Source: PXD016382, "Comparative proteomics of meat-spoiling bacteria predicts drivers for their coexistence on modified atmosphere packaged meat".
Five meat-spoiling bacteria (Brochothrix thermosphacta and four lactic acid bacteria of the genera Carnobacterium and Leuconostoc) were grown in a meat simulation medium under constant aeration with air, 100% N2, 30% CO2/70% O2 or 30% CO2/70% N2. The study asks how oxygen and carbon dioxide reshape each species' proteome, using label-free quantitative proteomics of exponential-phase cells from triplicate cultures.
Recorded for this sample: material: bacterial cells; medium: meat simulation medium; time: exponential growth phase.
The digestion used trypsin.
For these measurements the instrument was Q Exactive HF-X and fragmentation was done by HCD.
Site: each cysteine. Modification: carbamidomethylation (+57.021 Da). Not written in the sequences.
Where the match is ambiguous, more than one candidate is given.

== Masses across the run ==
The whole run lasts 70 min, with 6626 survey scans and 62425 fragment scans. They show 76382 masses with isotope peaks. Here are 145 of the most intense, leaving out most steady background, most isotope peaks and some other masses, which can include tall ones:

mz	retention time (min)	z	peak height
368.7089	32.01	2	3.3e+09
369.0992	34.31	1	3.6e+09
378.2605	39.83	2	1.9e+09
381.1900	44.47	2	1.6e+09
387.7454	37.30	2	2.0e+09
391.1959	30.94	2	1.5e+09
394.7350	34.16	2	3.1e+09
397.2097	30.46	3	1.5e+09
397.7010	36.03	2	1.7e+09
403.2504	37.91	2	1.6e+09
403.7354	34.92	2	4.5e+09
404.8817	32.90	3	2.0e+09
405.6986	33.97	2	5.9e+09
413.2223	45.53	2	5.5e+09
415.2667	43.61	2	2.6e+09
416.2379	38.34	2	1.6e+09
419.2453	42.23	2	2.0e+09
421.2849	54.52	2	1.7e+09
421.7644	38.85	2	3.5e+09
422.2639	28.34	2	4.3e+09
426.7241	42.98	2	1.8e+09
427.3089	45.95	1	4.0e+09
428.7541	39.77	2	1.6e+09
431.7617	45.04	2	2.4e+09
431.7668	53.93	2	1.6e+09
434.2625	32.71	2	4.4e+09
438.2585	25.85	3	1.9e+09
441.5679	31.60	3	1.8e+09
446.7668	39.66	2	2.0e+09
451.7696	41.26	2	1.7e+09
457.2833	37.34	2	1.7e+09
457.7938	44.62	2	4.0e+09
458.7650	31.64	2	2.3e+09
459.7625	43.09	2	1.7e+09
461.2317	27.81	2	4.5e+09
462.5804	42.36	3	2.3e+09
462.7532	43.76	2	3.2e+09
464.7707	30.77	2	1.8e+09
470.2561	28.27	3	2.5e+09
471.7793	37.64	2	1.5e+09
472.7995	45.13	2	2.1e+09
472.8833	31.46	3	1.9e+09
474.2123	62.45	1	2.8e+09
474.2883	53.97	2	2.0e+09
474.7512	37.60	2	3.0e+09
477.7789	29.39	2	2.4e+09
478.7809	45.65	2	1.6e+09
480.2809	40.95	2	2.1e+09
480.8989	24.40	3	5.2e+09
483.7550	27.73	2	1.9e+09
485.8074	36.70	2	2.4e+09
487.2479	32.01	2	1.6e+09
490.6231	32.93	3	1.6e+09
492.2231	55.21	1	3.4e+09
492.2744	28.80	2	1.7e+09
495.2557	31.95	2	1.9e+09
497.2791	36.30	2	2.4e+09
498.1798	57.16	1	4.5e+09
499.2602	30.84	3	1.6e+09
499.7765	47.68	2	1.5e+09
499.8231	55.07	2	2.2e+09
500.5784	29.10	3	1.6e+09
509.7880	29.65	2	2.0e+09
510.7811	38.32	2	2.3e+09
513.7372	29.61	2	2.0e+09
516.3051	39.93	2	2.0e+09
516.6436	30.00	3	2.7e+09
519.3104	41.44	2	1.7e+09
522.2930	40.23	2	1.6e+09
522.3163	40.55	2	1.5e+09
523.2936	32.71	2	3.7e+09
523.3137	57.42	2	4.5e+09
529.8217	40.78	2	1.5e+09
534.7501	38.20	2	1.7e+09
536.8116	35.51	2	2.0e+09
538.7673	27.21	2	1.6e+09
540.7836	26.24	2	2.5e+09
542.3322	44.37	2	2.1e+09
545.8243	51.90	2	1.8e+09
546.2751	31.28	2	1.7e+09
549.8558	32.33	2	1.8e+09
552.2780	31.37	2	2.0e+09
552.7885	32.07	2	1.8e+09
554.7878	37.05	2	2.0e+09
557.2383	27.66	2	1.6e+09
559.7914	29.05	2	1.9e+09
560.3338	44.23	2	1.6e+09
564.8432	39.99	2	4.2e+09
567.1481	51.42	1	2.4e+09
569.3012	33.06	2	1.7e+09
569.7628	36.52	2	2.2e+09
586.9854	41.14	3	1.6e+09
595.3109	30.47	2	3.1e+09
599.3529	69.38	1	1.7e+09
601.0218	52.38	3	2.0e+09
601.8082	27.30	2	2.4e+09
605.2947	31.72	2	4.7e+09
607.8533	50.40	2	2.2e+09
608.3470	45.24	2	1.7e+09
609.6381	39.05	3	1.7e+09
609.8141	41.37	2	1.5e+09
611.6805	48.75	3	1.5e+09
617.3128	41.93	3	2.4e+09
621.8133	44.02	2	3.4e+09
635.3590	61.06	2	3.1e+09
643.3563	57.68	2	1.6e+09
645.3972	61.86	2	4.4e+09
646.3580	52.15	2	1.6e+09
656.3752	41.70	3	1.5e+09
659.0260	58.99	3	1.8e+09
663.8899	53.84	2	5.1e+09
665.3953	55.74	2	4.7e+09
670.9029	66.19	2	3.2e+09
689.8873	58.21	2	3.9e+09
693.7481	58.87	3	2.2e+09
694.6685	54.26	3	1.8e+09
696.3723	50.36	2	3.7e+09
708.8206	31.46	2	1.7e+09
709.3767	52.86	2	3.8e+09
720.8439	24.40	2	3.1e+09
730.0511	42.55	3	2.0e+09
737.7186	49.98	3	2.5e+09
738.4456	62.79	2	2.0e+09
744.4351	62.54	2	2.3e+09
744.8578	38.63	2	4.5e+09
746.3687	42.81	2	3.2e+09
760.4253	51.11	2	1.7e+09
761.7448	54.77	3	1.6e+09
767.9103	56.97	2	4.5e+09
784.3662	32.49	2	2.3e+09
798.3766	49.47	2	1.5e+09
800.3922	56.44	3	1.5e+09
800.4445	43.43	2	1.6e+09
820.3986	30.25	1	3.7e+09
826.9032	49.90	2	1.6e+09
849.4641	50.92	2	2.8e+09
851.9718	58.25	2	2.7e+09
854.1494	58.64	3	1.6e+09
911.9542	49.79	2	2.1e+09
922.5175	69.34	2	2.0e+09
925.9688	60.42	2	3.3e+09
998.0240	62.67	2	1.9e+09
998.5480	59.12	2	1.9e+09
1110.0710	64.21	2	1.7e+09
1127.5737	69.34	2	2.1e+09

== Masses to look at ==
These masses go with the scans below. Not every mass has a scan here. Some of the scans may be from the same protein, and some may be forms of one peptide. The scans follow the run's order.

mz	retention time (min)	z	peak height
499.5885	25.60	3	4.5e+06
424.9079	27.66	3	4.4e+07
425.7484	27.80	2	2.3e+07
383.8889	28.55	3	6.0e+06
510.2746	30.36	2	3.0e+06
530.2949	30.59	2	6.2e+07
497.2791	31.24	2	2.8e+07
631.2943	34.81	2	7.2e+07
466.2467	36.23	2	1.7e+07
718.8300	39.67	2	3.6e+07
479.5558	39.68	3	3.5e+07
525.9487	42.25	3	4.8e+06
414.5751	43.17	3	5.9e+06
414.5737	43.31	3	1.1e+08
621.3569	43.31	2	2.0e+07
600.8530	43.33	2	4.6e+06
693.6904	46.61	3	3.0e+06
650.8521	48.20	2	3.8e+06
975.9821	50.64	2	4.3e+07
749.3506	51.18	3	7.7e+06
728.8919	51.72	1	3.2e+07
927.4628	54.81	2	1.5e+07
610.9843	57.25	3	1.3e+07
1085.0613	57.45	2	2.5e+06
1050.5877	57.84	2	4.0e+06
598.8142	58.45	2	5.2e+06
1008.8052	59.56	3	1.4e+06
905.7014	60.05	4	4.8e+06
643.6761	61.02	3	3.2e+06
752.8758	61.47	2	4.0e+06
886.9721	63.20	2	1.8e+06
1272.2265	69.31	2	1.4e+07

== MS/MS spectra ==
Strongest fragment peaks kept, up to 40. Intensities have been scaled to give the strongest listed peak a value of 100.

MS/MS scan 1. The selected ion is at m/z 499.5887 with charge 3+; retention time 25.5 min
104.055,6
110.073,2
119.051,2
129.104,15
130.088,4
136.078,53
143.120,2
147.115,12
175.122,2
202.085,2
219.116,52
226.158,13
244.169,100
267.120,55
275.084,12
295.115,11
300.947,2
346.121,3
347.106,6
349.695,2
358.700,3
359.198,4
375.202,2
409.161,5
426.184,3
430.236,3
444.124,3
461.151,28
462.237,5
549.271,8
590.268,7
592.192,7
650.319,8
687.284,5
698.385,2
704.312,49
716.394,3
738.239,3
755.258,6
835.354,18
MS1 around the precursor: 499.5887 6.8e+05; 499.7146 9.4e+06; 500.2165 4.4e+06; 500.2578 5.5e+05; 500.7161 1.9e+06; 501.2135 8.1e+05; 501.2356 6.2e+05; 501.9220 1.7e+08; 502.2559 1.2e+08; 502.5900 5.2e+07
Peaks accounted for: y(1) +R = 175.12, y(3) +AE = 375.20, y(4) +S = 462.24, y(5) +S = 549.27, y(6) +T = 650.32, b(7) = 716.39, b(7)++ = 358.70, b(7)-H2O = 698.39, b(7)-H2O++ = 349.70, a(2) = 143.12, immonium M = 104.06, immonium H = 110.07
Suggested sequence: GIHHVTAMTSSAER
Conf.: good
Protein: Ring-cleaving dioxygenase (RAK27_01430, A0AAW9JY90)
Further peaks fit a co-eluting peptide: YMNCADPK [z=2] - y(1) = 147.12, y(2) = 244.17, b(2) = 295.12, y(3) = 359.20, b(3) = 409.16, y(4) = 430.24, y(5) = 590.27, y(6) = 704.31, b(6) = 755.26, y(7) = 835.35

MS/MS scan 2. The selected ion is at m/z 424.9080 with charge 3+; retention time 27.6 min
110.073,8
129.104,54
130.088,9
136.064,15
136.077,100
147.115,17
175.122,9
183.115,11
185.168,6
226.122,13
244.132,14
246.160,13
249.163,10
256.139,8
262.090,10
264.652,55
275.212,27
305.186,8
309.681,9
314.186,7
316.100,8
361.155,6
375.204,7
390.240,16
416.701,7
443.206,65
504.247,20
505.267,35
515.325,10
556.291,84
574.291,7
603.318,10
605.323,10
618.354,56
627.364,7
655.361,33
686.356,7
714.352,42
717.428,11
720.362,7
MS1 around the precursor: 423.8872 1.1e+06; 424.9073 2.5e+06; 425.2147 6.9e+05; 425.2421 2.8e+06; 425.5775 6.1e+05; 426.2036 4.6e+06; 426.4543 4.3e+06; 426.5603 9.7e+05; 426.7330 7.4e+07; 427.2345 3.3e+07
Peaks accounted for: y(1) +K = 147.12, y(2) +K = 275.21, y(3) +D = 390.24, y(4) +D = 505.27, y(5) +I = 618.35, y(5)++ = 309.68, y(6) +V = 717.43, b(4) = 443.21, b(5) +L = 556.29, b(6) +V = 655.36, y(1)-H2O = 129.10, y(1)-NH3 = 130.09, y(4)-H2O++ = 244.13, a(6) = 627.36
Suggested sequence: GRNDLVIDDKK
Conf.: firm
Protein: lipoate--protein ligase (RAK27_07330, A0AAW9K2E4)

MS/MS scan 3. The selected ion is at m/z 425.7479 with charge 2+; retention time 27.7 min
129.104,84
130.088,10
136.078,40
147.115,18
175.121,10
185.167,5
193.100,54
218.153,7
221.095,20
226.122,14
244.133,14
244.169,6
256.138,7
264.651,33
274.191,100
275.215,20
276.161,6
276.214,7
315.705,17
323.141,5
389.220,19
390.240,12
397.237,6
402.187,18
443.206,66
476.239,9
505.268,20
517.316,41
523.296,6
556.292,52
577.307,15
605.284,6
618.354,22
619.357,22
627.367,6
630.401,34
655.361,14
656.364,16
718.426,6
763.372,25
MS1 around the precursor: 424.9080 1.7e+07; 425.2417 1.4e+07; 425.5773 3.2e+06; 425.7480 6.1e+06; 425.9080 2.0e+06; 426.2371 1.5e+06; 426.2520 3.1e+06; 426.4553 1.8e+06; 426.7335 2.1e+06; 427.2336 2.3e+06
Peaks accounted for: y(1) +R = 175.12, y(2) +V = 274.19, y(3) +D = 389.22, y(4) +K = 517.32, y(5) +I = 630.40, y(5)++ = 315.71, y(6)++ +Y = 397.24, b(2) +GY = 221.10, b(5) +IKD = 577.31, a(2) = 193.10, immonium Y = 136.08
Suggested sequence: GYIKDVR
Conf.: firm
Protein: lipoate--protein ligase (RAK27_07330, A0AAW9K2E4)
Further peaks fit a co-eluting peptide: GRNDLVIDDKK [z=3] - y(1) = 147.12, y(3) = 390.24, b(4) = 443.21, y(4) = 505.27, b(5) = 556.29, y(5) = 618.35, b(6) = 655.36

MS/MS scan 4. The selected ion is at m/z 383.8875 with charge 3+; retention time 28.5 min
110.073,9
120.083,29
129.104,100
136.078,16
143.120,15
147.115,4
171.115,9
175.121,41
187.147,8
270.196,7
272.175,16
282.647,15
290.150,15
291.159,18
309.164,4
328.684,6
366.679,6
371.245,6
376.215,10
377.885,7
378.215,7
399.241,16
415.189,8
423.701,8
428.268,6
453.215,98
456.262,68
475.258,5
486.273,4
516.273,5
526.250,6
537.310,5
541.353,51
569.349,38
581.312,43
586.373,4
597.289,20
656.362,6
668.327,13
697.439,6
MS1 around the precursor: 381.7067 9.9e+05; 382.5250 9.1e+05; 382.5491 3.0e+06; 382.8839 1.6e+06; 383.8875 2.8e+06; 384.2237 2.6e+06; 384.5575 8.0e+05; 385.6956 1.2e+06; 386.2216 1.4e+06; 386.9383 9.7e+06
Peaks accounted for: y(1) +R = 175.12, y(2) +D = 290.15, y(3) +Y = 453.22, y(4) +K = 581.31, y(4)++ = 291.16, y(6)++ +GI = 376.22, b(2) +RL = 270.20, b(3) +E = 399.24, b(4) +G = 456.26, b(5) +I = 569.35, b(6) +K = 697.44, y(4)-NH3++ = 282.65, a(3) = 371.25, a(4) = 428.27, a(5) = 541.35, precursor-H2O+++ = 377.89, precursor-NH3+++ = 378.22, internal-GI-CO = 143.12, internal-GI = 171.12, immonium Y = 136.08
Suggested sequence: RLEGIKYDR
Conf.: good
Protein: lipoate--protein ligase (RAK27_07330, A0AAW9K2E4)

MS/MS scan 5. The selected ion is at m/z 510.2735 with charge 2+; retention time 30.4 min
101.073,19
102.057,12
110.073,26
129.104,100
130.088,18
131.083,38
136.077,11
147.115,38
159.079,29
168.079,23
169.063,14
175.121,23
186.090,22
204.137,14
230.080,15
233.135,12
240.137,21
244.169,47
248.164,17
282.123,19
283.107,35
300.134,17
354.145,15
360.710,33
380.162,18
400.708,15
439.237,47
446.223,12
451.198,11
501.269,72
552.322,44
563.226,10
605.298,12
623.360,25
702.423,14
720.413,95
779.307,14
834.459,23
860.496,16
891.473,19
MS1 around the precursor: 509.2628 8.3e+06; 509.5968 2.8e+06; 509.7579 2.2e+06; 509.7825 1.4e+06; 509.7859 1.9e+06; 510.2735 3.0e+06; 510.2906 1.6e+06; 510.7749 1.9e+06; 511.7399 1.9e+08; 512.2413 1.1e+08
Peaks accounted for: y(1) +R = 175.12, y(3) +YT = 439.24, y(4) +I = 552.32, y(5) +A = 623.36, y(6) +P = 720.41, y(6)++ = 360.71, y(7) +N = 834.46, y(8) +G = 891.47, b(2) +QG = 186.09, b(3) +N = 300.13, b(2)-H2O = 168.08, b(2)-NH3 = 169.06, b(3)-H2O = 282.12, b(3)-NH3 = 283.11, b(4)-NH3 = 380.16, b(5)-NH3 = 451.20, a(1) = 101.07, precursor-H2O++ = 501.27, immonium Y = 136.08
Suggested sequence: QGNPAIYTR
Conf.: firm
Protein: DgaE family pyridoxal phosphate-dependent ammonia lyase (RAK27_10200, A0AAW9K9S7)

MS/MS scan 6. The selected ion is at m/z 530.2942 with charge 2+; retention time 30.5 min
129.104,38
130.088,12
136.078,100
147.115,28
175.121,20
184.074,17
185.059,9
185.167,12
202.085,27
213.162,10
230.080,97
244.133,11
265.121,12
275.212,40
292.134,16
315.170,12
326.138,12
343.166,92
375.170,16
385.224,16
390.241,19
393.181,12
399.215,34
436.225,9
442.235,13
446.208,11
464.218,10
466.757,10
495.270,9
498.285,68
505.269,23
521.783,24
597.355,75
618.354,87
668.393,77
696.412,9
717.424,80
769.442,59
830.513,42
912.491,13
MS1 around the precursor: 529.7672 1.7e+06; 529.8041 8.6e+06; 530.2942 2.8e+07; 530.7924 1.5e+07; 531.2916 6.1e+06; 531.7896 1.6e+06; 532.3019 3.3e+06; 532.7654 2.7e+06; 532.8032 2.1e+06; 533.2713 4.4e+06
Against scan 2, this peptide measures about 213.13 Da lighter. Recurring here: scan 2's y(1), y(2), y(3), y(4), y(5) and y(6). Shifted by that mass: that scan's b(4) to 230.08 (b(2) here), b(5) to 343.17 (b(3) here), b(6) to 442.24 (b(4) here).
Peaks accounted for: y(1) +K = 147.12, y(2) +K = 275.21, y(3) +D = 390.24, y(4) +D = 505.27, y(5) +I = 618.35, y(6) +V = 717.42, y(7) +L = 830.51, b(2) +ND = 230.08, b(3) +L = 343.17, b(4) +V = 442.24, y(1)-H2O = 129.10, y(1)-NH3 = 130.09, y(4)-H2O++ = 244.13, b(3)-NH3 = 326.14, a(2) = 202.09, a(3) = 315.17, precursor-NH3++ = 521.78, internal-LV-CO = 185.17, internal-LV = 213.16
Suggested sequence: NDLVIDDKK
Conf.: firm
Protein: lipoate--protein ligase (RAK27_07330, A0AAW9K2E4)
Further peaks fit a co-eluting peptide: AGYTAVVSHR [z=2] - y(1) = 175.12, b(3) = 292.13, b(4) = 393.18, y(3) = 399.22, b(5) = 464.22, y(4) = 498.29, y(5) = 597.36, y(6) = 668.39, y(7) = 769.44

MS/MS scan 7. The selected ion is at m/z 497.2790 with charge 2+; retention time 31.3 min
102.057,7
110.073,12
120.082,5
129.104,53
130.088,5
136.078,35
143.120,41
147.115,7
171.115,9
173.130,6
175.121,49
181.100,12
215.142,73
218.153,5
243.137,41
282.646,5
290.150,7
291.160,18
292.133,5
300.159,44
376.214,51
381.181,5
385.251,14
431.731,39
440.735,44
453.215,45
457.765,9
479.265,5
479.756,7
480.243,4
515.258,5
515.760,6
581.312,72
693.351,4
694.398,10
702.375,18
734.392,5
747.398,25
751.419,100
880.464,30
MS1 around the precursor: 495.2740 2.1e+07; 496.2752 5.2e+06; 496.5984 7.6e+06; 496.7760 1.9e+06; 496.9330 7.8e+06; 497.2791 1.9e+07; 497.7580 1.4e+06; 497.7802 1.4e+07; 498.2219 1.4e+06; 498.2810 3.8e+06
Relative to scan 4, the neutral mass is about 156.10 Da lighter. Recurring here: scan 4's y(1), y(2), y(3), y(4), y(4)++ and y(6)++. Shifted by that mass: scan 4's b(3) to 243.14 (b(2) here), b(4) to 300.16 (b(3) here).
Peaks accounted for: y(1) +R = 175.12, y(2) +D = 290.15, y(3) +Y = 453.22, y(4) +K = 581.31, y(4)++ = 291.16, y(5) +I = 694.40, y(6) +G = 751.42, y(6)++ = 376.21, y(7) +E = 880.46, y(7)++ = 440.74, b(2) +LE = 243.14, b(3) +G = 300.16, y(4)-NH3++ = 282.65, y(6)-NH3 = 734.39, y(7)-H2O++ = 431.73, a(2) = 215.14, internal-GI-CO = 143.12, internal-GI = 171.12, immonium E = 102.06, immonium Y = 136.08
Suggested sequence: LEGIKYDR
Conf.: firm
Protein: lipoate--protein ligase (RAK27_07330, A0AAW9K2E4)

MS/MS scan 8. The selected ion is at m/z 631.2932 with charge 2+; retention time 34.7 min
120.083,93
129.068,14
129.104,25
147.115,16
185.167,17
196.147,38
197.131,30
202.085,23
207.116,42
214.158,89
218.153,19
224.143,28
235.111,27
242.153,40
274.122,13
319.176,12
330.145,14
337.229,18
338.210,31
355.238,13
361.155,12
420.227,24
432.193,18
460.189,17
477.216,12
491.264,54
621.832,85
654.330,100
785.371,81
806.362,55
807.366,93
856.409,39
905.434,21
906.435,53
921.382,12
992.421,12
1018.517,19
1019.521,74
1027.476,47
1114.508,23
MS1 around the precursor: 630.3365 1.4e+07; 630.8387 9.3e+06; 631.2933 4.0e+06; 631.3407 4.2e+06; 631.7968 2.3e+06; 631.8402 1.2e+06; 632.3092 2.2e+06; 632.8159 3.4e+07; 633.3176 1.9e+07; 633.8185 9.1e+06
Peaks accounted for: y(3) +SGR = 319.18, y(4) +T = 420.23, y(5) +A = 491.26, y(6) +Y = 654.33, y(7) +M = 785.37, y(8) +A = 856.41, y(10) +GN = 1027.48, y(11) +S = 1114.51, b(2) +FS = 235.11, b(5) +GNA = 477.22, b(3)-H2O = 274.12, b(5)-NH3 = 460.19, a(2) = 207.12, internal-SGNA = 330.15, immonium F = 120.08
Suggested sequence: FSGNAMYATSGR
Conf.: firm
Protein: lipoate--protein ligase (RAK27_07330, A0AAW9K2E4)
Further peaks fit a co-eluting peptide: QILVSEENEAK [z=2] - y(1) = 147.12, y(2) = 218.15, b(2) = 242.15, b(3) = 355.24, y(7) = 806.36, y(8) = 905.43, y(9) = 1018.52

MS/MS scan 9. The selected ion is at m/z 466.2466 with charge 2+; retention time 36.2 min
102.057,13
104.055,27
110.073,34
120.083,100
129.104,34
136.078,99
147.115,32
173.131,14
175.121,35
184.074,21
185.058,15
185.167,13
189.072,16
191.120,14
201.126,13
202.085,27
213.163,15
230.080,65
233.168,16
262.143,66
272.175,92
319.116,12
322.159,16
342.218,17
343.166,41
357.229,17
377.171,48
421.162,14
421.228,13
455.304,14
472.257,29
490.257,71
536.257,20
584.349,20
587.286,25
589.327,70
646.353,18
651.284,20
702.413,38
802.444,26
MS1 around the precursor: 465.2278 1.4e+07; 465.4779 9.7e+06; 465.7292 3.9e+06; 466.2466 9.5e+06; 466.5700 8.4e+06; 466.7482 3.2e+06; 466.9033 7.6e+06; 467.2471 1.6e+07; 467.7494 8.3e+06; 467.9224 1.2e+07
Compared with scan 6, the neutral mass is about 128.10 Da lighter. Shared peaks include that scan's b(2), b(3) and y(1). Shifted by that mass: that scan's y(3) to 262.14 (y(2) here), y(4) to 377.17 (y(3) here), y(5) to 490.26 (y(4) here), y(6) to 589.33 (y(5) here), y(7) to 702.41 (y(6) here).
Peaks accounted for: y(1) +K = 147.12, y(2) +D = 262.14, y(3) +D = 377.17, y(4) +I = 490.26, y(5) +V = 589.33, y(6) +L = 702.41, b(2) +ND = 230.08, b(3) +L = 343.17, y(1)-H2O = 129.10, a(2) = 202.09
Suggested sequence: NDLVIDDK
Conf.: firm
Protein: lipoate--protein ligase (RAK27_07330, A0AAW9K2E4)
Further peaks fit a co-eluting peptide: KNVLEYDDVM(+15.99)R [z=3] - y(1) = 175.12, y(2) = 322.16, b(3) = 342.22, y(3) = 421.23, b(4) = 455.30, y(4) = 536.26, b(5) = 584.35, y(5) = 651.28

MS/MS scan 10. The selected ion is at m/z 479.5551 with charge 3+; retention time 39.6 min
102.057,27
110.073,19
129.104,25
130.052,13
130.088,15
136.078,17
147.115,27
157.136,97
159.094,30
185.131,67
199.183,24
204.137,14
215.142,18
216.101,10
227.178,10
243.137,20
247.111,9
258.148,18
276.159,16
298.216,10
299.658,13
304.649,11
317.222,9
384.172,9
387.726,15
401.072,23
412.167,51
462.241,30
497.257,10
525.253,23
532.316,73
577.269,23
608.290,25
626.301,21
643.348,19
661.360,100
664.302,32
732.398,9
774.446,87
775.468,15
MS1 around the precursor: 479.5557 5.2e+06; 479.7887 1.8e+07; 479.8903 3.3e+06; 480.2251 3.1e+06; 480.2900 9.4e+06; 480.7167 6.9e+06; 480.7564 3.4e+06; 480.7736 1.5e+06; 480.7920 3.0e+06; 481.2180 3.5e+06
Peaks accounted for: y(1) +K = 147.12, y(2) +E = 276.16, y(3) +W = 462.24, y(4) +D = 577.27, y(5) +S = 664.30, y(1)-H2O = 129.10, y(1)-NH3 = 130.09, y(2)-H2O = 258.15, b(3)-H2O = 412.17, b(4)-H2O = 525.25, b(5)-H2O = 626.30, a(1) = 102.06, immonium H = 110.07, immonium Y = 136.08, immonium W = 159.09
Suggested sequence: EYHLTESDWEK
Conf.: firm
Protein: lipoate--protein ligase (RAK27_07330, A0AAW9K2E4)
Further peaks fit a co-eluting peptide: ALIEGGTLGK [z=2] - b(2) = 185.13, y(2) = 204.14, b(3) = 298.22, y(3) = 317.22, y(6) = 532.32, y(7) = 661.36, y(8) = 774.45

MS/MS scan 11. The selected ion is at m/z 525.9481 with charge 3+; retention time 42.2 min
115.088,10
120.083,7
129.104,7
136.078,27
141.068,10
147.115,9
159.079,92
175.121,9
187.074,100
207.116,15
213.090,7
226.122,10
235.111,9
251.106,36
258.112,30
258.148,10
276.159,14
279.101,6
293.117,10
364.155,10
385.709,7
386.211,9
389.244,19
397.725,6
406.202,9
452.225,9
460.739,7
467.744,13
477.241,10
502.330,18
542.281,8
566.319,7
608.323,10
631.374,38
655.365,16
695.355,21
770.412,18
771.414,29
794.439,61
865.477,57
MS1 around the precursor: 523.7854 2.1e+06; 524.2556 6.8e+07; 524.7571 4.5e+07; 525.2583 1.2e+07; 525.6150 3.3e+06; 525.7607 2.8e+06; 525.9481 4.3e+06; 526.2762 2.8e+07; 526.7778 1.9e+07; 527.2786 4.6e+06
Peaks accounted for: y(1) +R = 175.12, y(5) = 608.32, y(6) +S = 695.36, y(8)++ +PQ = 460.74, b(5) = 542.28, b(6) +L = 655.37, y(8)-NH3++ = 452.23, immonium F = 120.08, immonium Y = 136.08
Suggested sequence: IHSFGLPQSGYVNR via the M+1 peak
Conf.: good
Protein: Ring-cleaving dioxygenase (RAK27_01430, A0AAW9JY90)

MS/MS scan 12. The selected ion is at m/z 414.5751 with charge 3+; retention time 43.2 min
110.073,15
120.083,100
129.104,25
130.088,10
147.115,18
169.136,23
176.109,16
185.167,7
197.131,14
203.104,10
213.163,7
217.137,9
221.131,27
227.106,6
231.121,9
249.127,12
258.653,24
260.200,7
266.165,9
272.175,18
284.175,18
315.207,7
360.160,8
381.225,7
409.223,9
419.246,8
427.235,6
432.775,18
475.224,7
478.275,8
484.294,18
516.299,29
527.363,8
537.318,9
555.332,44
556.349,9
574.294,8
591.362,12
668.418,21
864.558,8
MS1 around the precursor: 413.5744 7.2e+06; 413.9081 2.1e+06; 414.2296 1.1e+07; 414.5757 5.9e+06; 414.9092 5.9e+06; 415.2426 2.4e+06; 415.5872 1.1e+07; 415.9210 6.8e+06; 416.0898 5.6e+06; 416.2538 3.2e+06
Peaks accounted for: y(1) +K = 147.12, y(2) +H = 284.18, y(4) +SL = 484.29, y(5) +A = 555.33, y(6) +I = 668.42, y(8)++ +PV = 432.78, b(2) +FT = 249.13, b(4) +EP = 475.22, b(5) +V = 574.29, y(1)-H2O = 129.10, y(1)-NH3 = 130.09, y(2)-H2O = 266.17, y(5)-H2O = 537.32, b(3)-H2O = 360.16, a(2) = 221.13, internal-PV-CO = 169.14, internal-VI-CO = 185.17, internal-PV = 197.13, internal-VI = 213.16, internal-EP = 227.11, internal-ASLH = 409.22, immonium H = 110.07, immonium F = 120.08
Suggested sequence: FTEPVIASLHK
Conf.: firm
Protein: lipoate--protein ligase (RAK27_07330, A0AAW9K2E4)

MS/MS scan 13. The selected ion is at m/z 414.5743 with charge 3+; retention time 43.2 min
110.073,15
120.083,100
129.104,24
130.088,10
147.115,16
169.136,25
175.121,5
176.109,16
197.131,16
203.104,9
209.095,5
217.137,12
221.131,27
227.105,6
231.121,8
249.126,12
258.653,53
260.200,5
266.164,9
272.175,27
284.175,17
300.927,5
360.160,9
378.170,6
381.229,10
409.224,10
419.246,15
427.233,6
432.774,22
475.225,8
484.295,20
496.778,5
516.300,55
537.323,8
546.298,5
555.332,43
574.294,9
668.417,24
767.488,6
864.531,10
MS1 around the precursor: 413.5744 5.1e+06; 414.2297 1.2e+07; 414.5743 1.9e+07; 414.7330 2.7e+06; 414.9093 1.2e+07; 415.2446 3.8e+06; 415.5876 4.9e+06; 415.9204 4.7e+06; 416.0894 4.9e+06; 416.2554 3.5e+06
Same precursor as scan 12 and at about the same time. The peaks in common include that scan's b(4), b(5), y(1), y(2), y(4), y(5), y(6) and y(8)++.
Peaks accounted for: y(1) +K = 147.12, y(2) +H = 284.18, y(4) +SL = 484.30, y(5) +A = 555.33, y(6) +I = 668.42, y(7) +V = 767.49, y(8)++ +P = 432.77, b(2) +FT = 249.13, b(3) +E = 378.17, b(4) +P = 475.23, b(5) +V = 574.29, y(1)-H2O = 129.10, y(1)-NH3 = 130.09, y(2)-H2O = 266.16, y(5)-H2O = 537.32, b(3)-H2O = 360.16, a(2) = 221.13, a(5) = 546.30, internal-PV-CO = 169.14, internal-PV = 197.13, internal-EP-H2O = 209.10, internal-EP = 227.11, internal-ASLH = 409.22, immonium H = 110.07, immonium F = 120.08
Suggested sequence: FTEPVIASLHK
Conf.: firm
Protein: lipoate--protein ligase (RAK27_07330, A0AAW9K2E4)

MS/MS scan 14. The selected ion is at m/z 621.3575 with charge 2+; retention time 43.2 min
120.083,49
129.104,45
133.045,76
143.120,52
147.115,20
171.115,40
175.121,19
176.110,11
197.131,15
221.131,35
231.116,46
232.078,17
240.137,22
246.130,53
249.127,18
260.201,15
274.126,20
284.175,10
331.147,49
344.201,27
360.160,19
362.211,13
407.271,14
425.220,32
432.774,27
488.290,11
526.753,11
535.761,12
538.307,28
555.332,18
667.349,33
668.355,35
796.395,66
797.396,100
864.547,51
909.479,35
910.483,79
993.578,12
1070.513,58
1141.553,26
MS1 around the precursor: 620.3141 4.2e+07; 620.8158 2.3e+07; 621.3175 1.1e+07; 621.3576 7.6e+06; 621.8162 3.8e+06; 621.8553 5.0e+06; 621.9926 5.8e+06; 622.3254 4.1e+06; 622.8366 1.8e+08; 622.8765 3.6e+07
Same neutral mass as scan 13, at another charge and at about the same time. Recurring here: that scan's b(2), y(1), y(2), y(5) and y(8)++.
Peaks accounted for: y(1) +K = 147.12, y(2) +H = 284.18, y(5) +ASL = 555.33, y(8) +PVI = 864.55, y(8)++ = 432.77, y(9) +E = 993.58, b(2) +FT = 249.13, y(1)-H2O = 129.10, y(5)-NH3 = 538.31, y(9)-H2O++ = 488.29, b(2)-H2O = 231.12, b(3)-H2O = 360.16, a(2) = 221.13, immonium F = 120.08
Suggested sequence: FTEPVIASLHK
Conf.: firm
Protein: lipoate--protein ligase (RAK27_07330, A0AAW9K2E4)

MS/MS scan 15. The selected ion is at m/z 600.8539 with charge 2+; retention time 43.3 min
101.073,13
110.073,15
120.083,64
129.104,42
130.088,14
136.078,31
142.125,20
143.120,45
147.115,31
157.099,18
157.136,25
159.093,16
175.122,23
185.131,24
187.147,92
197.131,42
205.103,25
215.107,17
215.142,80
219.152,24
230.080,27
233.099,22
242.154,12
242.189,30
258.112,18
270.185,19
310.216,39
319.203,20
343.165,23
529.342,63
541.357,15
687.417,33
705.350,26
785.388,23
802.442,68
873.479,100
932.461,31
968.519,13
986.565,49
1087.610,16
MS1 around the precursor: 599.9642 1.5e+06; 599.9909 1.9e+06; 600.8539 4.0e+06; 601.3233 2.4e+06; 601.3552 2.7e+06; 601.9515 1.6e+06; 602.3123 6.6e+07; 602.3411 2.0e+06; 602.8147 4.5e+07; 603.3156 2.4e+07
Peaks accounted for: y(1) +K = 147.12, y(3) +TA = 319.20, y(5) +PL = 529.34, y(7) +SA = 687.42, y(8) +D = 802.44, y(9) +A = 873.48, y(10) +I = 986.57, y(11) +T = 1087.61, b(2) +IT = 215.14, y(1)-H2O = 129.10, y(1)-NH3 = 130.09, b(2)-H2O = 197.13, b(3)-H2O = 310.22, a(2) = 187.15, internal-IA-CO = 157.14, internal-IA = 185.13
Suggested sequence: ITIADSAPLTAK
Conf.: firm
Protein: DgaE family pyridoxal phosphate-dependent ammonia lyase (RAK27_10200, A0AAW9K9S7)

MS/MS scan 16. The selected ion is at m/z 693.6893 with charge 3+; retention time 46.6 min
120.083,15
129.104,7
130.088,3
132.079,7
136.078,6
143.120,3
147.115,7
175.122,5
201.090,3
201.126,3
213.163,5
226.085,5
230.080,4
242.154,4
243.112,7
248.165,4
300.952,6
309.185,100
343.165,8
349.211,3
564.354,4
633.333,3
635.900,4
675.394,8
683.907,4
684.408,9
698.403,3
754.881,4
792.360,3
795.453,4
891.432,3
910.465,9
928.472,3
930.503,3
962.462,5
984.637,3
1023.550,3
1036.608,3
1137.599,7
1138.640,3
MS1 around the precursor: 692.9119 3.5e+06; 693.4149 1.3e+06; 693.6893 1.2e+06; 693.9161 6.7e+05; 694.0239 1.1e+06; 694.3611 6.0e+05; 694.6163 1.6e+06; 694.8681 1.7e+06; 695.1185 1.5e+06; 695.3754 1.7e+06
Peaks accounted for: y(1) +K = 147.12, y(7) = 910.47, y(8) +I = 1023.55, y(9) +N = 1137.60, y(12)++ +EEI = 754.88, b(2) +NQ = 243.11, y(1)-H2O = 129.10, y(1)-NH3 = 130.09, b(2)-NH3 = 226.09, immonium Y = 136.08
Suggested sequence: NQNTIEEINIDYVEEKK
Conf.: good
Protein: lipoate--protein ligase (RAK27_07330, A0AAW9K2E4)

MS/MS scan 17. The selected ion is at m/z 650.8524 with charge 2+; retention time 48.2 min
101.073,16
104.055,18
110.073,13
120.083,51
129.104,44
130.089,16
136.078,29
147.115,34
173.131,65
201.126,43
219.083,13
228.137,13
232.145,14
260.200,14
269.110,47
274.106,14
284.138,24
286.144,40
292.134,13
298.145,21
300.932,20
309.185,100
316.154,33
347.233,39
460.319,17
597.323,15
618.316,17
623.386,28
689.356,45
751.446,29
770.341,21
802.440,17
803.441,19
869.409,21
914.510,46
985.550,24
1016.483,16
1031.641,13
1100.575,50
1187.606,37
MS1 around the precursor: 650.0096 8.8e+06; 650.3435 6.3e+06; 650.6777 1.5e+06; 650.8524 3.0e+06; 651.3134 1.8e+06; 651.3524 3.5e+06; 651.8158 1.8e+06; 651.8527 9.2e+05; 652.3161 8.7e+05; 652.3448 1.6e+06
Peaks accounted for: y(1) +K = 147.12, y(2) +I = 260.20, y(3) +S = 347.23, y(4) +I = 460.32, y(5) +Y = 623.39, y(6) +Q = 751.45, y(7) +Y = 914.51, y(8) +A = 985.55, y(9) +D = 1100.58, y(10) +S = 1187.61, b(2) +LS = 201.13, b(3) +D = 316.15, y(1)-H2O = 129.10, y(1)-NH3 = 130.09, b(3)-H2O = 298.15, a(2) = 173.13, internal-SDA = 274.11, internal-YQ = 292.13, immonium Q = 101.07, immonium Y = 136.08
Suggested sequence: LSDAYQYISIK
Conf.: firm
Protein: lipoate--protein ligase (RAK27_07330, A0AAW9K2E4)

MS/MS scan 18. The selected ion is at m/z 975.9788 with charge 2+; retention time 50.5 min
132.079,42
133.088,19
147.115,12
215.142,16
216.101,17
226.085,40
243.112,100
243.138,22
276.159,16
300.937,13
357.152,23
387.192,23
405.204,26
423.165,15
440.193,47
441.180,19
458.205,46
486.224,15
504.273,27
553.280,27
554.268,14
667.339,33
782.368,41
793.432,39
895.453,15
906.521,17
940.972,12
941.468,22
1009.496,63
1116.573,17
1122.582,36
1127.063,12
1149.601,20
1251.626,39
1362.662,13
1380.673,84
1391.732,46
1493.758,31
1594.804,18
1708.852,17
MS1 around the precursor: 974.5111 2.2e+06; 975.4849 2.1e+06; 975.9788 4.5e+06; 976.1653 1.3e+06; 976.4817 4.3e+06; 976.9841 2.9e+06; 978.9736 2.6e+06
Against scan 16, this peptide measures about 128.10 Da lighter. Recurring here: that scan's b(2) and y(1). Moved by the same mass: that scan's y(7) to 782.37 (y(6) here), y(8) to 895.45 (y(7) here), y(9) to 1009.50 (y(8) here).
Peaks accounted for: y(1) +K = 147.12, y(2) +E = 276.16, y(3) +E = 405.20, y(4) +V = 504.27, y(5) +Y = 667.34, y(6) +D = 782.37, y(7) +I = 895.45, y(8) +N = 1009.50, y(9) +I = 1122.58, y(10) +E = 1251.63, y(11) +E = 1380.67, y(12) +I = 1493.76, y(13) +T = 1594.80, y(14) +N = 1708.85, b(2) +NQ = 243.11, b(4) +NT = 458.21, y(3)-H2O = 387.19, y(11)-H2O = 1362.66, b(2)-NH3 = 226.09, b(4)-H2O = 440.19, b(4)-NH3 = 441.18, b(5)-H2O = 553.28, b(5)-NH3 = 554.27, internal-TI = 215.14, internal-NT = 216.10, internal-IE = 243.14, internal-EEIN = 486.22
Suggested sequence: NQNTIEEINIDYVEEK
Conf.: firm
Protein: lipoate--protein ligase (RAK27_07330, A0AAW9K2E4)

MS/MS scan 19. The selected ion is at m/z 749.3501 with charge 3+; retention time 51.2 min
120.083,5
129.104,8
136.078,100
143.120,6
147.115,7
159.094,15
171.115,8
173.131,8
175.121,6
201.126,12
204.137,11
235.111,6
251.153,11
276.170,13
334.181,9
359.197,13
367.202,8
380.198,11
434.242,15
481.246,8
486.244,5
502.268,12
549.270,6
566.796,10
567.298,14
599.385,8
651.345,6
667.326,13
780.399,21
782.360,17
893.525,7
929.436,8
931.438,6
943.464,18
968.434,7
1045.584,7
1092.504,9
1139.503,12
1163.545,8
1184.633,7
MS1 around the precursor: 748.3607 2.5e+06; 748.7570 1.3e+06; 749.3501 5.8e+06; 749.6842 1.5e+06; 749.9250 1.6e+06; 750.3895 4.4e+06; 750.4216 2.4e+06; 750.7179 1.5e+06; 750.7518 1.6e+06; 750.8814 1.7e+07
Peaks accounted for: y(1) +K = 147.12, y(2) +G = 204.14, y(3) +Y = 367.20, y(4) +N = 481.25, y(5) +W = 667.33, y(6) +D = 782.36, y(7) +W = 968.43, y(9) +GN = 1139.50, b(2) +IH = 251.15, b(3) +E = 380.20, b(7) = 780.40, b(8) +Y = 943.46, b(10) +YG = 1163.55, y(1)-H2O = 129.10, internal-IS-CO = 173.13, internal-IS = 201.13, immonium Y = 136.08, immonium W = 159.09
Suggested sequence: IHEISAEYYGNWDWNYGK via the M+1 peak
Conf.: firm
Protein: lipoate--protein ligase (RAK27_07330, A0AAW9K2E4)

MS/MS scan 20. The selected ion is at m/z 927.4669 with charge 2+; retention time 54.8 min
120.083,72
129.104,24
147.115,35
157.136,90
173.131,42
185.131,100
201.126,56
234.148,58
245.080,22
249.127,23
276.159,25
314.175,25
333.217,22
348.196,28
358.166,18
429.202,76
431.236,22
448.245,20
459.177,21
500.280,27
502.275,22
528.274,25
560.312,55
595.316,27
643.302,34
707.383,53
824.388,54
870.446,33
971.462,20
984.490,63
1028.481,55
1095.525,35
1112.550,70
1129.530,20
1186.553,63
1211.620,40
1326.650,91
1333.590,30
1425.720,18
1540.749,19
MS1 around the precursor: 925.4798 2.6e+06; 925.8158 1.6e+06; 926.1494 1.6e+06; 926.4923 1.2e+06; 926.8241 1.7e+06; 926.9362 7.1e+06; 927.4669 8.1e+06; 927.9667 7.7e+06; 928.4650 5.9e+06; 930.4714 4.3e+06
Peaks accounted for: y(1) +K = 147.12, y(2) +E = 276.16, y(5) +GNI = 560.31, y(6) +F = 707.38, y(7) +Y = 870.45, y(8) +N = 984.49, y(9) +Q = 1112.55, y(10) +V = 1211.62, y(11) +D = 1326.65, y(12) +V = 1425.72, y(13) +D = 1540.75, b(2) +AL = 185.13, b(3) +E = 314.18, b(4) +D = 429.20, b(5) +V = 528.27, b(6) +D = 643.30, y(1)-H2O = 129.10, y(9)-NH3 = 1095.53, b(10)-H2O = 1129.53, a(2) = 157.14, a(5) = 500.28, internal-ED = 245.08, internal-LED = 358.17, internal-EDVD = 459.18, immonium F = 120.08
Suggested sequence: ALEDVDVQNYFGNIEK
Conf.: firm
Protein: lipoate--protein ligase (RAK27_07330, A0AAW9K2E4)
Further peaks fit a co-eluting peptide: SLFTAM(+15.99)GTGFGGDFDVSK [z=2] - b(2) = 201.13, y(2) = 234.15, y(3) = 333.22, b(3) = 348.20, y(4) = 448.25, y(5) = 595.32, y(8) = 824.39, y(9) = 971.46, y(10) = 1028.48, y(12) = 1186.55, y(13) = 1333.59

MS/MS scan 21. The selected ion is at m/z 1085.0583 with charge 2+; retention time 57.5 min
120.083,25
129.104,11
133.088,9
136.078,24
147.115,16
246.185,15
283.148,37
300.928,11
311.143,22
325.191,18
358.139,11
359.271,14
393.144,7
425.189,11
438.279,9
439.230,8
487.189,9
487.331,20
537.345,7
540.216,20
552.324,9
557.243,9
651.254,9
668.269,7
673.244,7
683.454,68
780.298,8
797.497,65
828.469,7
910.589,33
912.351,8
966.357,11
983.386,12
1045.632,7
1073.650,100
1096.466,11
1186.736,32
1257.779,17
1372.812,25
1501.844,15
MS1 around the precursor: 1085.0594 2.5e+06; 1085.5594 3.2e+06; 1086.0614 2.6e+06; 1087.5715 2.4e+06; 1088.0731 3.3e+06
Peaks accounted for: y(1) +K = 147.12, y(2) +V = 246.19, y(3) +I = 359.27, y(4) +Q = 487.33, y(6) +PV = 683.45, y(7) +N = 797.50, y(8) +I = 910.59, y(9) +Y = 1073.65, y(10) +I = 1186.74, y(11) +A = 1257.78, y(12) +D = 1372.81, y(13) +E = 1501.84, b(2) +FY = 311.14, b(3) +N = 425.19, b(4) +D = 540.22, b(7) +QED = 912.35, b(8) +A = 983.39, b(9) +I = 1096.47, y(1)-H2O = 129.10, b(5)-NH3 = 651.25, b(6)-NH3 = 780.30, b(8)-NH3 = 966.36, a(2) = 283.15, internal-INP = 325.19, internal-NDQ = 358.14, internal-YND = 393.14, internal-PVQI = 438.28, internal-PVQIV = 537.35, immonium F = 120.08, immonium Y = 136.08
Suggested sequence: FYNDQEDAIYINPVQIVK
Conf.: firm
Protein: Uncharacterized protein (RAK27_04790, A0AAW9JMZ3)

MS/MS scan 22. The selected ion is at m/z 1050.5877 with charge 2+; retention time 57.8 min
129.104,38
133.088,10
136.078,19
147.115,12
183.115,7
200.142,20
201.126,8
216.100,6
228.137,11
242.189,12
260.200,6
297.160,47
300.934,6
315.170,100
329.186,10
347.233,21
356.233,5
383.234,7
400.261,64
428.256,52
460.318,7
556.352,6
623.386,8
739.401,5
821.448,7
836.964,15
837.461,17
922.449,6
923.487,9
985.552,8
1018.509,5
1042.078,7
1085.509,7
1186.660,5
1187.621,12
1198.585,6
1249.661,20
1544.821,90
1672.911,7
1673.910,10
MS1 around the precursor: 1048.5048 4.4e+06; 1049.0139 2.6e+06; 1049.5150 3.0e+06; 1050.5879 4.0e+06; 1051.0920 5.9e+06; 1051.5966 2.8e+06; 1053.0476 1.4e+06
Compared with scan 17, this peptide measures about 799.47 Da heavier. The peaks in common include scan 17's y(1), y(2), y(3), y(4), y(5) and y(8).
Peaks accounted for: y(1) +K = 147.12, y(2) +I = 260.20, y(3) +S = 347.23, y(4) +I = 460.32, y(5) +Y = 623.39, y(8) +AYQ = 985.55, y(13) = 1544.82, y(14) +K = 1672.91, y(14)++ = 836.96, b(2) +VT = 201.13, b(3) +N = 315.17, b(4) +I = 428.26, b(5) +K = 556.35, b(11) = 1186.66, b(13)++ +YQ = 739.40, y(1)-H2O = 129.10, y(2)-H2O = 242.19, b(2)-H2O = 183.12, b(3)-H2O = 297.16, a(4) = 400.26, precursor-NH3++ = 1042.08, internal-NI-CO = 200.14, internal-TN = 216.10, internal-NI = 228.14, internal-TNI = 329.19, internal-NIK = 356.23, immonium Y = 136.08, y(14)++ M+1 = 837.46, y(14) M+1 = 1673.91
Suggested sequence: VTNIKPFLSDAYQYISIK
Conf.: firm
Protein: lipoate--protein ligase (RAK27_07330, A0AAW9K2E4)

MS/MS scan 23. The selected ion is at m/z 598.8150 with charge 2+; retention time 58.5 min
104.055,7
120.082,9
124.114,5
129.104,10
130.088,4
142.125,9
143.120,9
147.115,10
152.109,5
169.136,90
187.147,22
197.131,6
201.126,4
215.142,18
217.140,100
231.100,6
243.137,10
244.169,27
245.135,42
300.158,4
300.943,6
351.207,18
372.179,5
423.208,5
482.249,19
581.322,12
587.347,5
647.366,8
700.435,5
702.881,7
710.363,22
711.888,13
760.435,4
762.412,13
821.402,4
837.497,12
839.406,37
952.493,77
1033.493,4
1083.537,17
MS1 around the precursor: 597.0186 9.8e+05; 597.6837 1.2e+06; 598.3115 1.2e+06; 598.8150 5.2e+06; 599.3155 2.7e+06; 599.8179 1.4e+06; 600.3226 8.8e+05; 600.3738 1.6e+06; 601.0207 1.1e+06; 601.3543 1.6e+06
Peaks accounted for: y(1) +K = 147.12, y(3) +GF = 351.21, y(4) +M = 482.25, y(5) +V = 581.32, y(6) +E = 710.36, y(7) +E = 839.41, y(8) +L = 952.49, y(9) +M = 1083.54, b(2) +LM = 245.14, y(1)-H2O = 129.10, y(1)-NH3 = 130.09, y(7)-H2O = 821.40, a(2) = 217.14, internal-LE-CO = 215.14, internal-LE = 243.14, internal-LEE = 372.18, immonium M = 104.06, immonium F = 120.08
Suggested sequence: LMLEEVMGFK
Conf.: firm
Protein: Ring-cleaving dioxygenase (RAK27_01430, A0AAW9JY90)

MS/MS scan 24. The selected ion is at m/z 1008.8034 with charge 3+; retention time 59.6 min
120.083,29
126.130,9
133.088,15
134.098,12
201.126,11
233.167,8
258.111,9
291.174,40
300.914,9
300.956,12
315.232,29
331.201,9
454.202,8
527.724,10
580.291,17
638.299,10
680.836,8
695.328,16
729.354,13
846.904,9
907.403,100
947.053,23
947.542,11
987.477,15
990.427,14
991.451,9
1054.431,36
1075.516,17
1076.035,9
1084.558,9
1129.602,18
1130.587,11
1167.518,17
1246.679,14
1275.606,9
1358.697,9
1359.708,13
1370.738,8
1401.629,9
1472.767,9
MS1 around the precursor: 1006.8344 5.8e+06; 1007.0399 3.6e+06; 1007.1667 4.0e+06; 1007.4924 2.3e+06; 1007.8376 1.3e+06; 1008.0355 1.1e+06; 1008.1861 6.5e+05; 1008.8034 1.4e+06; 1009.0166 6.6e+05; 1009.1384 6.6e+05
Peaks accounted for: y(5) = 580.29, y(8) +PDD = 907.40, y(8)++ = 454.20, y(9) +M(+15.99) = 1054.43, y(9)++ = 527.72, y(10) +I = 1167.52, y(12) +SF = 1401.63, b(2) +LS = 201.13, b(13)++ = 638.30, b(15)-H2O++ = 729.35, b(17)-NH3++ = 846.90, immonium F = 120.08
Suggested sequence: LSGGGAVYHDFGNLSFSFIM(+15.99)PDDGNSFR via the M+1 peak
Conf.: good
Protein: lipoate--protein ligase (RAK27_07330, A0AAW9K2E4)

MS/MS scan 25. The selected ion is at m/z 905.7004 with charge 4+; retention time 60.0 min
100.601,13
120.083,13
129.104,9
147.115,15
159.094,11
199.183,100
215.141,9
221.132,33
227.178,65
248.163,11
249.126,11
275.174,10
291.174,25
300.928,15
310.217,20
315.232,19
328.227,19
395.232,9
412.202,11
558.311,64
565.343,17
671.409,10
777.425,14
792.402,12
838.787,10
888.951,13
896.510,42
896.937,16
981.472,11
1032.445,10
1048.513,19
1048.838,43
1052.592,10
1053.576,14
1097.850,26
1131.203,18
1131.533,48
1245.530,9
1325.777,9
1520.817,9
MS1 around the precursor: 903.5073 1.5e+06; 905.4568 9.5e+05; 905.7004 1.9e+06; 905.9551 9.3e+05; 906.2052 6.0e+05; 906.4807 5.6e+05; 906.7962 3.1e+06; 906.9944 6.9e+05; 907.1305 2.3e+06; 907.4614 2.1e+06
Peaks accounted for: y(1) +K = 147.12, y(2) +Q = 275.17, y(4) +PW = 558.31, y(8) = 896.51, y(10) +GV = 1052.59, y(27)+++ = 1048.51, y(29)+++ +TF = 1131.20, b(2) +IL = 227.18, b(3) +T = 328.23, y(1)-H2O = 129.10, b(3)-H2O = 310.22, a(2) = 199.18, internal-LT = 215.14, internal-TF-CO = 221.13, internal-TF = 249.13, internal-PWQ = 412.20, immonium F = 120.08, immonium W = 159.09, y(29)+++ M+1 = 1131.53
Suggested sequence: ILTFSDFDDQHYQLISDEFNHGVPAGIPWQK via the M+2 peak
Conf.: speculative
Also possible: ILTFSDFDDQHYQLISDEFN(+0.98)HGVPAGIPWQK via the M+1 peak (speculative)
The 1 Da shift has two readings: isotope or deamidation.
Protein: Ring-cleaving dioxygenase (RAK27_01430, A0AAW9JY90), if the peptide is right

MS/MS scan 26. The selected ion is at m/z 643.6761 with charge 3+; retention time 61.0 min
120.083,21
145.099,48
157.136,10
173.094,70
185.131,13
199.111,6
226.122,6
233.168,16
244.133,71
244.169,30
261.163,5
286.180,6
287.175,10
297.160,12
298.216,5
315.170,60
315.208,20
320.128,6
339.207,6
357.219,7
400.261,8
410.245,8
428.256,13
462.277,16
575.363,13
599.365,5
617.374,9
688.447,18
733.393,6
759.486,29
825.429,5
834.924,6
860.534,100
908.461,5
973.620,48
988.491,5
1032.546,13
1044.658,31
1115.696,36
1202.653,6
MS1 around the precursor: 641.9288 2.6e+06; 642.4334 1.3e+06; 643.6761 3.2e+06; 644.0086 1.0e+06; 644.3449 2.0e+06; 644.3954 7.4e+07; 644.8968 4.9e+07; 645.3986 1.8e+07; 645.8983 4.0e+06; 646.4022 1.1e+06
Peaks accounted for: y(6) = 733.39, y(9) +GEI = 1032.55, y(11) +GL = 1202.65, y(15)++ = 834.92, y(16)++ +F = 908.46, b(2) +IF = 261.16, y(5)-NH3++ = 315.17, a(2) = 233.17, immonium F = 120.08
Suggested sequence: IFGDFFGLGEISDVEKR
Conf.: good
Protein: lipoate--protein ligase (RAK27_07330, A0AAW9K2E4)

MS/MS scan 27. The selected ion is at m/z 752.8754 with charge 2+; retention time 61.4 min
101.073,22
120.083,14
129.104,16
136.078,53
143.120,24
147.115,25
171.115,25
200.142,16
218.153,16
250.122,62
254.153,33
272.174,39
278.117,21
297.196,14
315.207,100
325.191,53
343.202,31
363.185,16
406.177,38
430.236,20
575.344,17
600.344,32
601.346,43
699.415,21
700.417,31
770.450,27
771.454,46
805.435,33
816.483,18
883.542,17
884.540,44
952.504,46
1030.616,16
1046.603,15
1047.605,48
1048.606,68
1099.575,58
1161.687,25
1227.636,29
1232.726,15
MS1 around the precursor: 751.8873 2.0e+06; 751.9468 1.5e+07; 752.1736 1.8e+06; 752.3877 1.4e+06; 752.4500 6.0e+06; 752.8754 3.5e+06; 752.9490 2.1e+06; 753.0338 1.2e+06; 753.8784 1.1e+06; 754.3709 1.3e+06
Peaks accounted for: y(3) +GMR = 363.19, y(5) +VL = 575.34, y(7) +TE = 805.44, y(8) +F = 952.50, y(9) +F = 1099.58, y(10) +Q = 1227.64, b(2) +NY = 278.12, b(3) +Q = 406.18, a(2) = 250.12, immonium Q = 101.07, immonium F = 120.08, immonium Y = 136.08
Suggested sequence: NYQFFTEVLGMR
Conf.: firm
Protein: Ring-cleaving dioxygenase (RAK27_01430, A0AAW9JY90)
Further peaks fit a co-eluting peptide: GLTALYLAVGLDPAK [z=2] - y(1) = 147.12, b(2) = 171.12, y(2) = 218.15, y(3) = 315.21, b(4) = 343.20, y(4) = 430.24, y(6) = 600.34, y(7) = 699.42, y(8) = 770.45, y(9) = 883.54, y(10) = 1046.60

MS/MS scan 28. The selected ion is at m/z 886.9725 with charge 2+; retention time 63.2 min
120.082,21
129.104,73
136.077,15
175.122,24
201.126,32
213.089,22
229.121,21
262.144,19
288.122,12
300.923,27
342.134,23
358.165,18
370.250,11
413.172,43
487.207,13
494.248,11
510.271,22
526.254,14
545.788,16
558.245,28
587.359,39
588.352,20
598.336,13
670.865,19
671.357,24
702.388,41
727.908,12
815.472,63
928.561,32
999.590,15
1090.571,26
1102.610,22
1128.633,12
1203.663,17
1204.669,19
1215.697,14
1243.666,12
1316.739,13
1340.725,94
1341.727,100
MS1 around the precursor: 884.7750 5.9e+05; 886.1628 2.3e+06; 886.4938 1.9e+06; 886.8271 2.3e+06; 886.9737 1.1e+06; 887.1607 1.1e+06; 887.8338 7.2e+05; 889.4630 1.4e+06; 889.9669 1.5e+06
Peaks accounted for: y(2) +KD = 262.14, y(9) = 1102.61, y(10) +I = 1215.70, b(2) +DI = 229.12, b(3) +E = 358.17, b(4) +E = 487.21, b(5) +A = 558.25, a(2) = 201.13
Suggested sequence: DIEEAIIEKLDELKD
Conf.: good
Protein: HAD family hydrolase (RAK27_17000, A0AAW9K0G3)

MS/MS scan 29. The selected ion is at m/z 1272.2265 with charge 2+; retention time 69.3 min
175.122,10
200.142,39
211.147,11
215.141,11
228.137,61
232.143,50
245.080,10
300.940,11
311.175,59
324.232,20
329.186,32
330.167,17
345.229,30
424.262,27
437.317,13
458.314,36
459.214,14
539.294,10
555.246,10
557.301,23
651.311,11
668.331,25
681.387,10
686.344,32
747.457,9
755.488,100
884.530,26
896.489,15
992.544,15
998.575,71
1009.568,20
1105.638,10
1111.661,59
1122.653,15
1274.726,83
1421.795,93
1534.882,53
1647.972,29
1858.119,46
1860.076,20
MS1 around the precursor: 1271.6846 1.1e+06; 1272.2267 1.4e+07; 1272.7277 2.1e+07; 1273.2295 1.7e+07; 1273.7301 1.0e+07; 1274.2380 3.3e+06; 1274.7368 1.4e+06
Peaks accounted for: y(1) +R = 175.12, y(2) +G = 232.14, y(3) +I = 345.23, y(4) +I = 458.31, y(7) +PSI = 755.49, y(8) +E = 884.53, y(9) +N = 998.58, y(10) +I = 1111.66, y(11) +Y = 1274.73, y(12) +F = 1421.80, y(13) +L = 1534.88, y(14) +L = 1647.97, y(16) +PI = 1858.12, b(2) +NL = 228.14, b(3) +T = 329.19, b(5) +LD = 557.30, b(6) +E = 686.34, b(8) +PI = 896.49, b(9) +L = 1009.57, b(10) +L = 1122.65, b(3)-H2O = 311.18, b(4)-H2O = 424.26, b(5)-H2O = 539.29, b(6)-H2O = 668.33, b(9)-NH3 = 992.54, a(2) = 200.14, internal-PI = 211.15, internal-LT = 215.14, internal-DE = 245.08, internal-PIL = 324.23, internal-TLD = 330.17, internal-PILL = 437.32, internal-TLDE = 459.21, internal-PILLFY = 747.46
Suggested sequence: NLTLDEPILLFYINEPSIIIGR
Conf.: firm
Protein: lipoate--protein ligase (RAK27_07330, A0AAW9K2E4)

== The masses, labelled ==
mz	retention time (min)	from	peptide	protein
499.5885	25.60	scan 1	GIHHVTAMTSSAER	Ring-cleaving dioxygenase (A0AAW9JY90)
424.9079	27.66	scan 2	GRNDLVIDDKK	lipoate--protein ligase (A0AAW9K2E4)
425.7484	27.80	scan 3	GYIKDVR	lipoate--protein ligase (A0AAW9K2E4)
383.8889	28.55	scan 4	RLEGIKYDR	lipoate--protein ligase (A0AAW9K2E4)
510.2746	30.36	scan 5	QGNPAIYTR	DgaE family pyridoxal phosphate-dependent ammonia lyase (A0AAW9K9S7)
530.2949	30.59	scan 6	NDLVIDDKK	lipoate--protein ligase (A0AAW9K2E4)
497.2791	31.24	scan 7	LEGIKYDR	lipoate--protein ligase (A0AAW9K2E4)
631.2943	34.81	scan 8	FSGNAMYATSGR	lipoate--protein ligase (A0AAW9K2E4)
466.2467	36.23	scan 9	NDLVIDDK	lipoate--protein ligase (A0AAW9K2E4)
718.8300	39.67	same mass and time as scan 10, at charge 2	EYHLTESDWEK	lipoate--protein ligase (A0AAW9K2E4)
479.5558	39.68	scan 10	EYHLTESDWEK	lipoate--protein ligase (A0AAW9K2E4)
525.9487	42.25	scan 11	IHSFGLPQSGYVNR via the M+1 peak	Ring-cleaving dioxygenase (A0AAW9JY90)
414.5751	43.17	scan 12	FTEPVIASLHK	lipoate--protein ligase (A0AAW9K2E4)
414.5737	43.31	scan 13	FTEPVIASLHK	lipoate--protein ligase (A0AAW9K2E4)
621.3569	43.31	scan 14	FTEPVIASLHK	lipoate--protein ligase (A0AAW9K2E4)
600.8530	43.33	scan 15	ITIADSAPLTAK	DgaE family pyridoxal phosphate-dependent ammonia lyase (A0AAW9K9S7)
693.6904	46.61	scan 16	NQNTIEEINIDYVEEKK	lipoate--protein ligase (A0AAW9K2E4)
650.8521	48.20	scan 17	LSDAYQYISIK	lipoate--protein ligase (A0AAW9K2E4)
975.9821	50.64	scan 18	NQNTIEEINIDYVEEK	lipoate--protein ligase (A0AAW9K2E4)
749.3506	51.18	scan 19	IHEISAEYYGNWDWNYGK via the M+1 peak	lipoate--protein ligase (A0AAW9K2E4)
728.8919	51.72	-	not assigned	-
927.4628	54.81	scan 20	ALEDVDVQNYFGNIEK	lipoate--protein ligase (A0AAW9K2E4)
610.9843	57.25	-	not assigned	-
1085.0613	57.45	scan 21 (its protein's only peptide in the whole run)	FYNDQEDAIYINPVQIVK	Uncharacterized protein (A0AAW9JMZ3) (rests on one peptide)
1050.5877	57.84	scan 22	VTNIKPFLSDAYQYISIK	lipoate--protein ligase (A0AAW9K2E4)
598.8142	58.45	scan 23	LMLEEVMGFK	Ring-cleaving dioxygenase (A0AAW9JY90)
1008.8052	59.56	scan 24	LSGGGAVYHDFGNLSFSFIM(+15.99)PDDGNSFR via the M+1 peak	lipoate--protein ligase (A0AAW9K2E4)
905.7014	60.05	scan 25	ILTFSDFDDQHYQLISDEFNHGVPAGIPWQK via the M+2 peak (only a guess)	Ring-cleaving dioxygenase (A0AAW9JY90), if the peptide is right
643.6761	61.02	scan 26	IFGDFFGLGEISDVEKR	lipoate--protein ligase (A0AAW9K2E4)
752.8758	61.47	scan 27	NYQFFTEVLGMR	Ring-cleaving dioxygenase (A0AAW9JY90)
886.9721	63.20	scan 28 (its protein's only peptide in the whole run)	DIEEAIIEKLDELKD	HAD family hydrolase (A0AAW9K0G3) (rests on one peptide)
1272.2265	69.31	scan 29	NLTLDEPILLFYINEPSIIIGR	lipoate--protein ligase (A0AAW9K2E4)

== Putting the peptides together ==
- Scans 1, 11, 23 and 27: 4 peptides of Ring-cleaving dioxygenase (RAK27_01430, A0AAW9JY90). These scans cover residues 6-31, 173-182 and 242-255 of its 318 residues. Scan 25 may belong here too.
- Scans 2, 3, 4, 6, 7, 8, 9, 10, 12, 13, 14, 16, 17, 18, 19, 20, 22, 24, 26 and 29: 18 peptides of lipoate--protein ligase (RAK27_07330, A0AAW9K2E4). These scans cover residues 25-63, 70-97, 102-112, 122-144, 183-200, 221-249, 275-306 and 312-327 of its 335 residues.
- Scans 5 and 15: 2 peptides of DgaE family pyridoxal phosphate-dependent ammonia lyase (RAK27_10200, A0AAW9K9S7). These scans cover residues 305-316 and 324-332 of its 365 residues.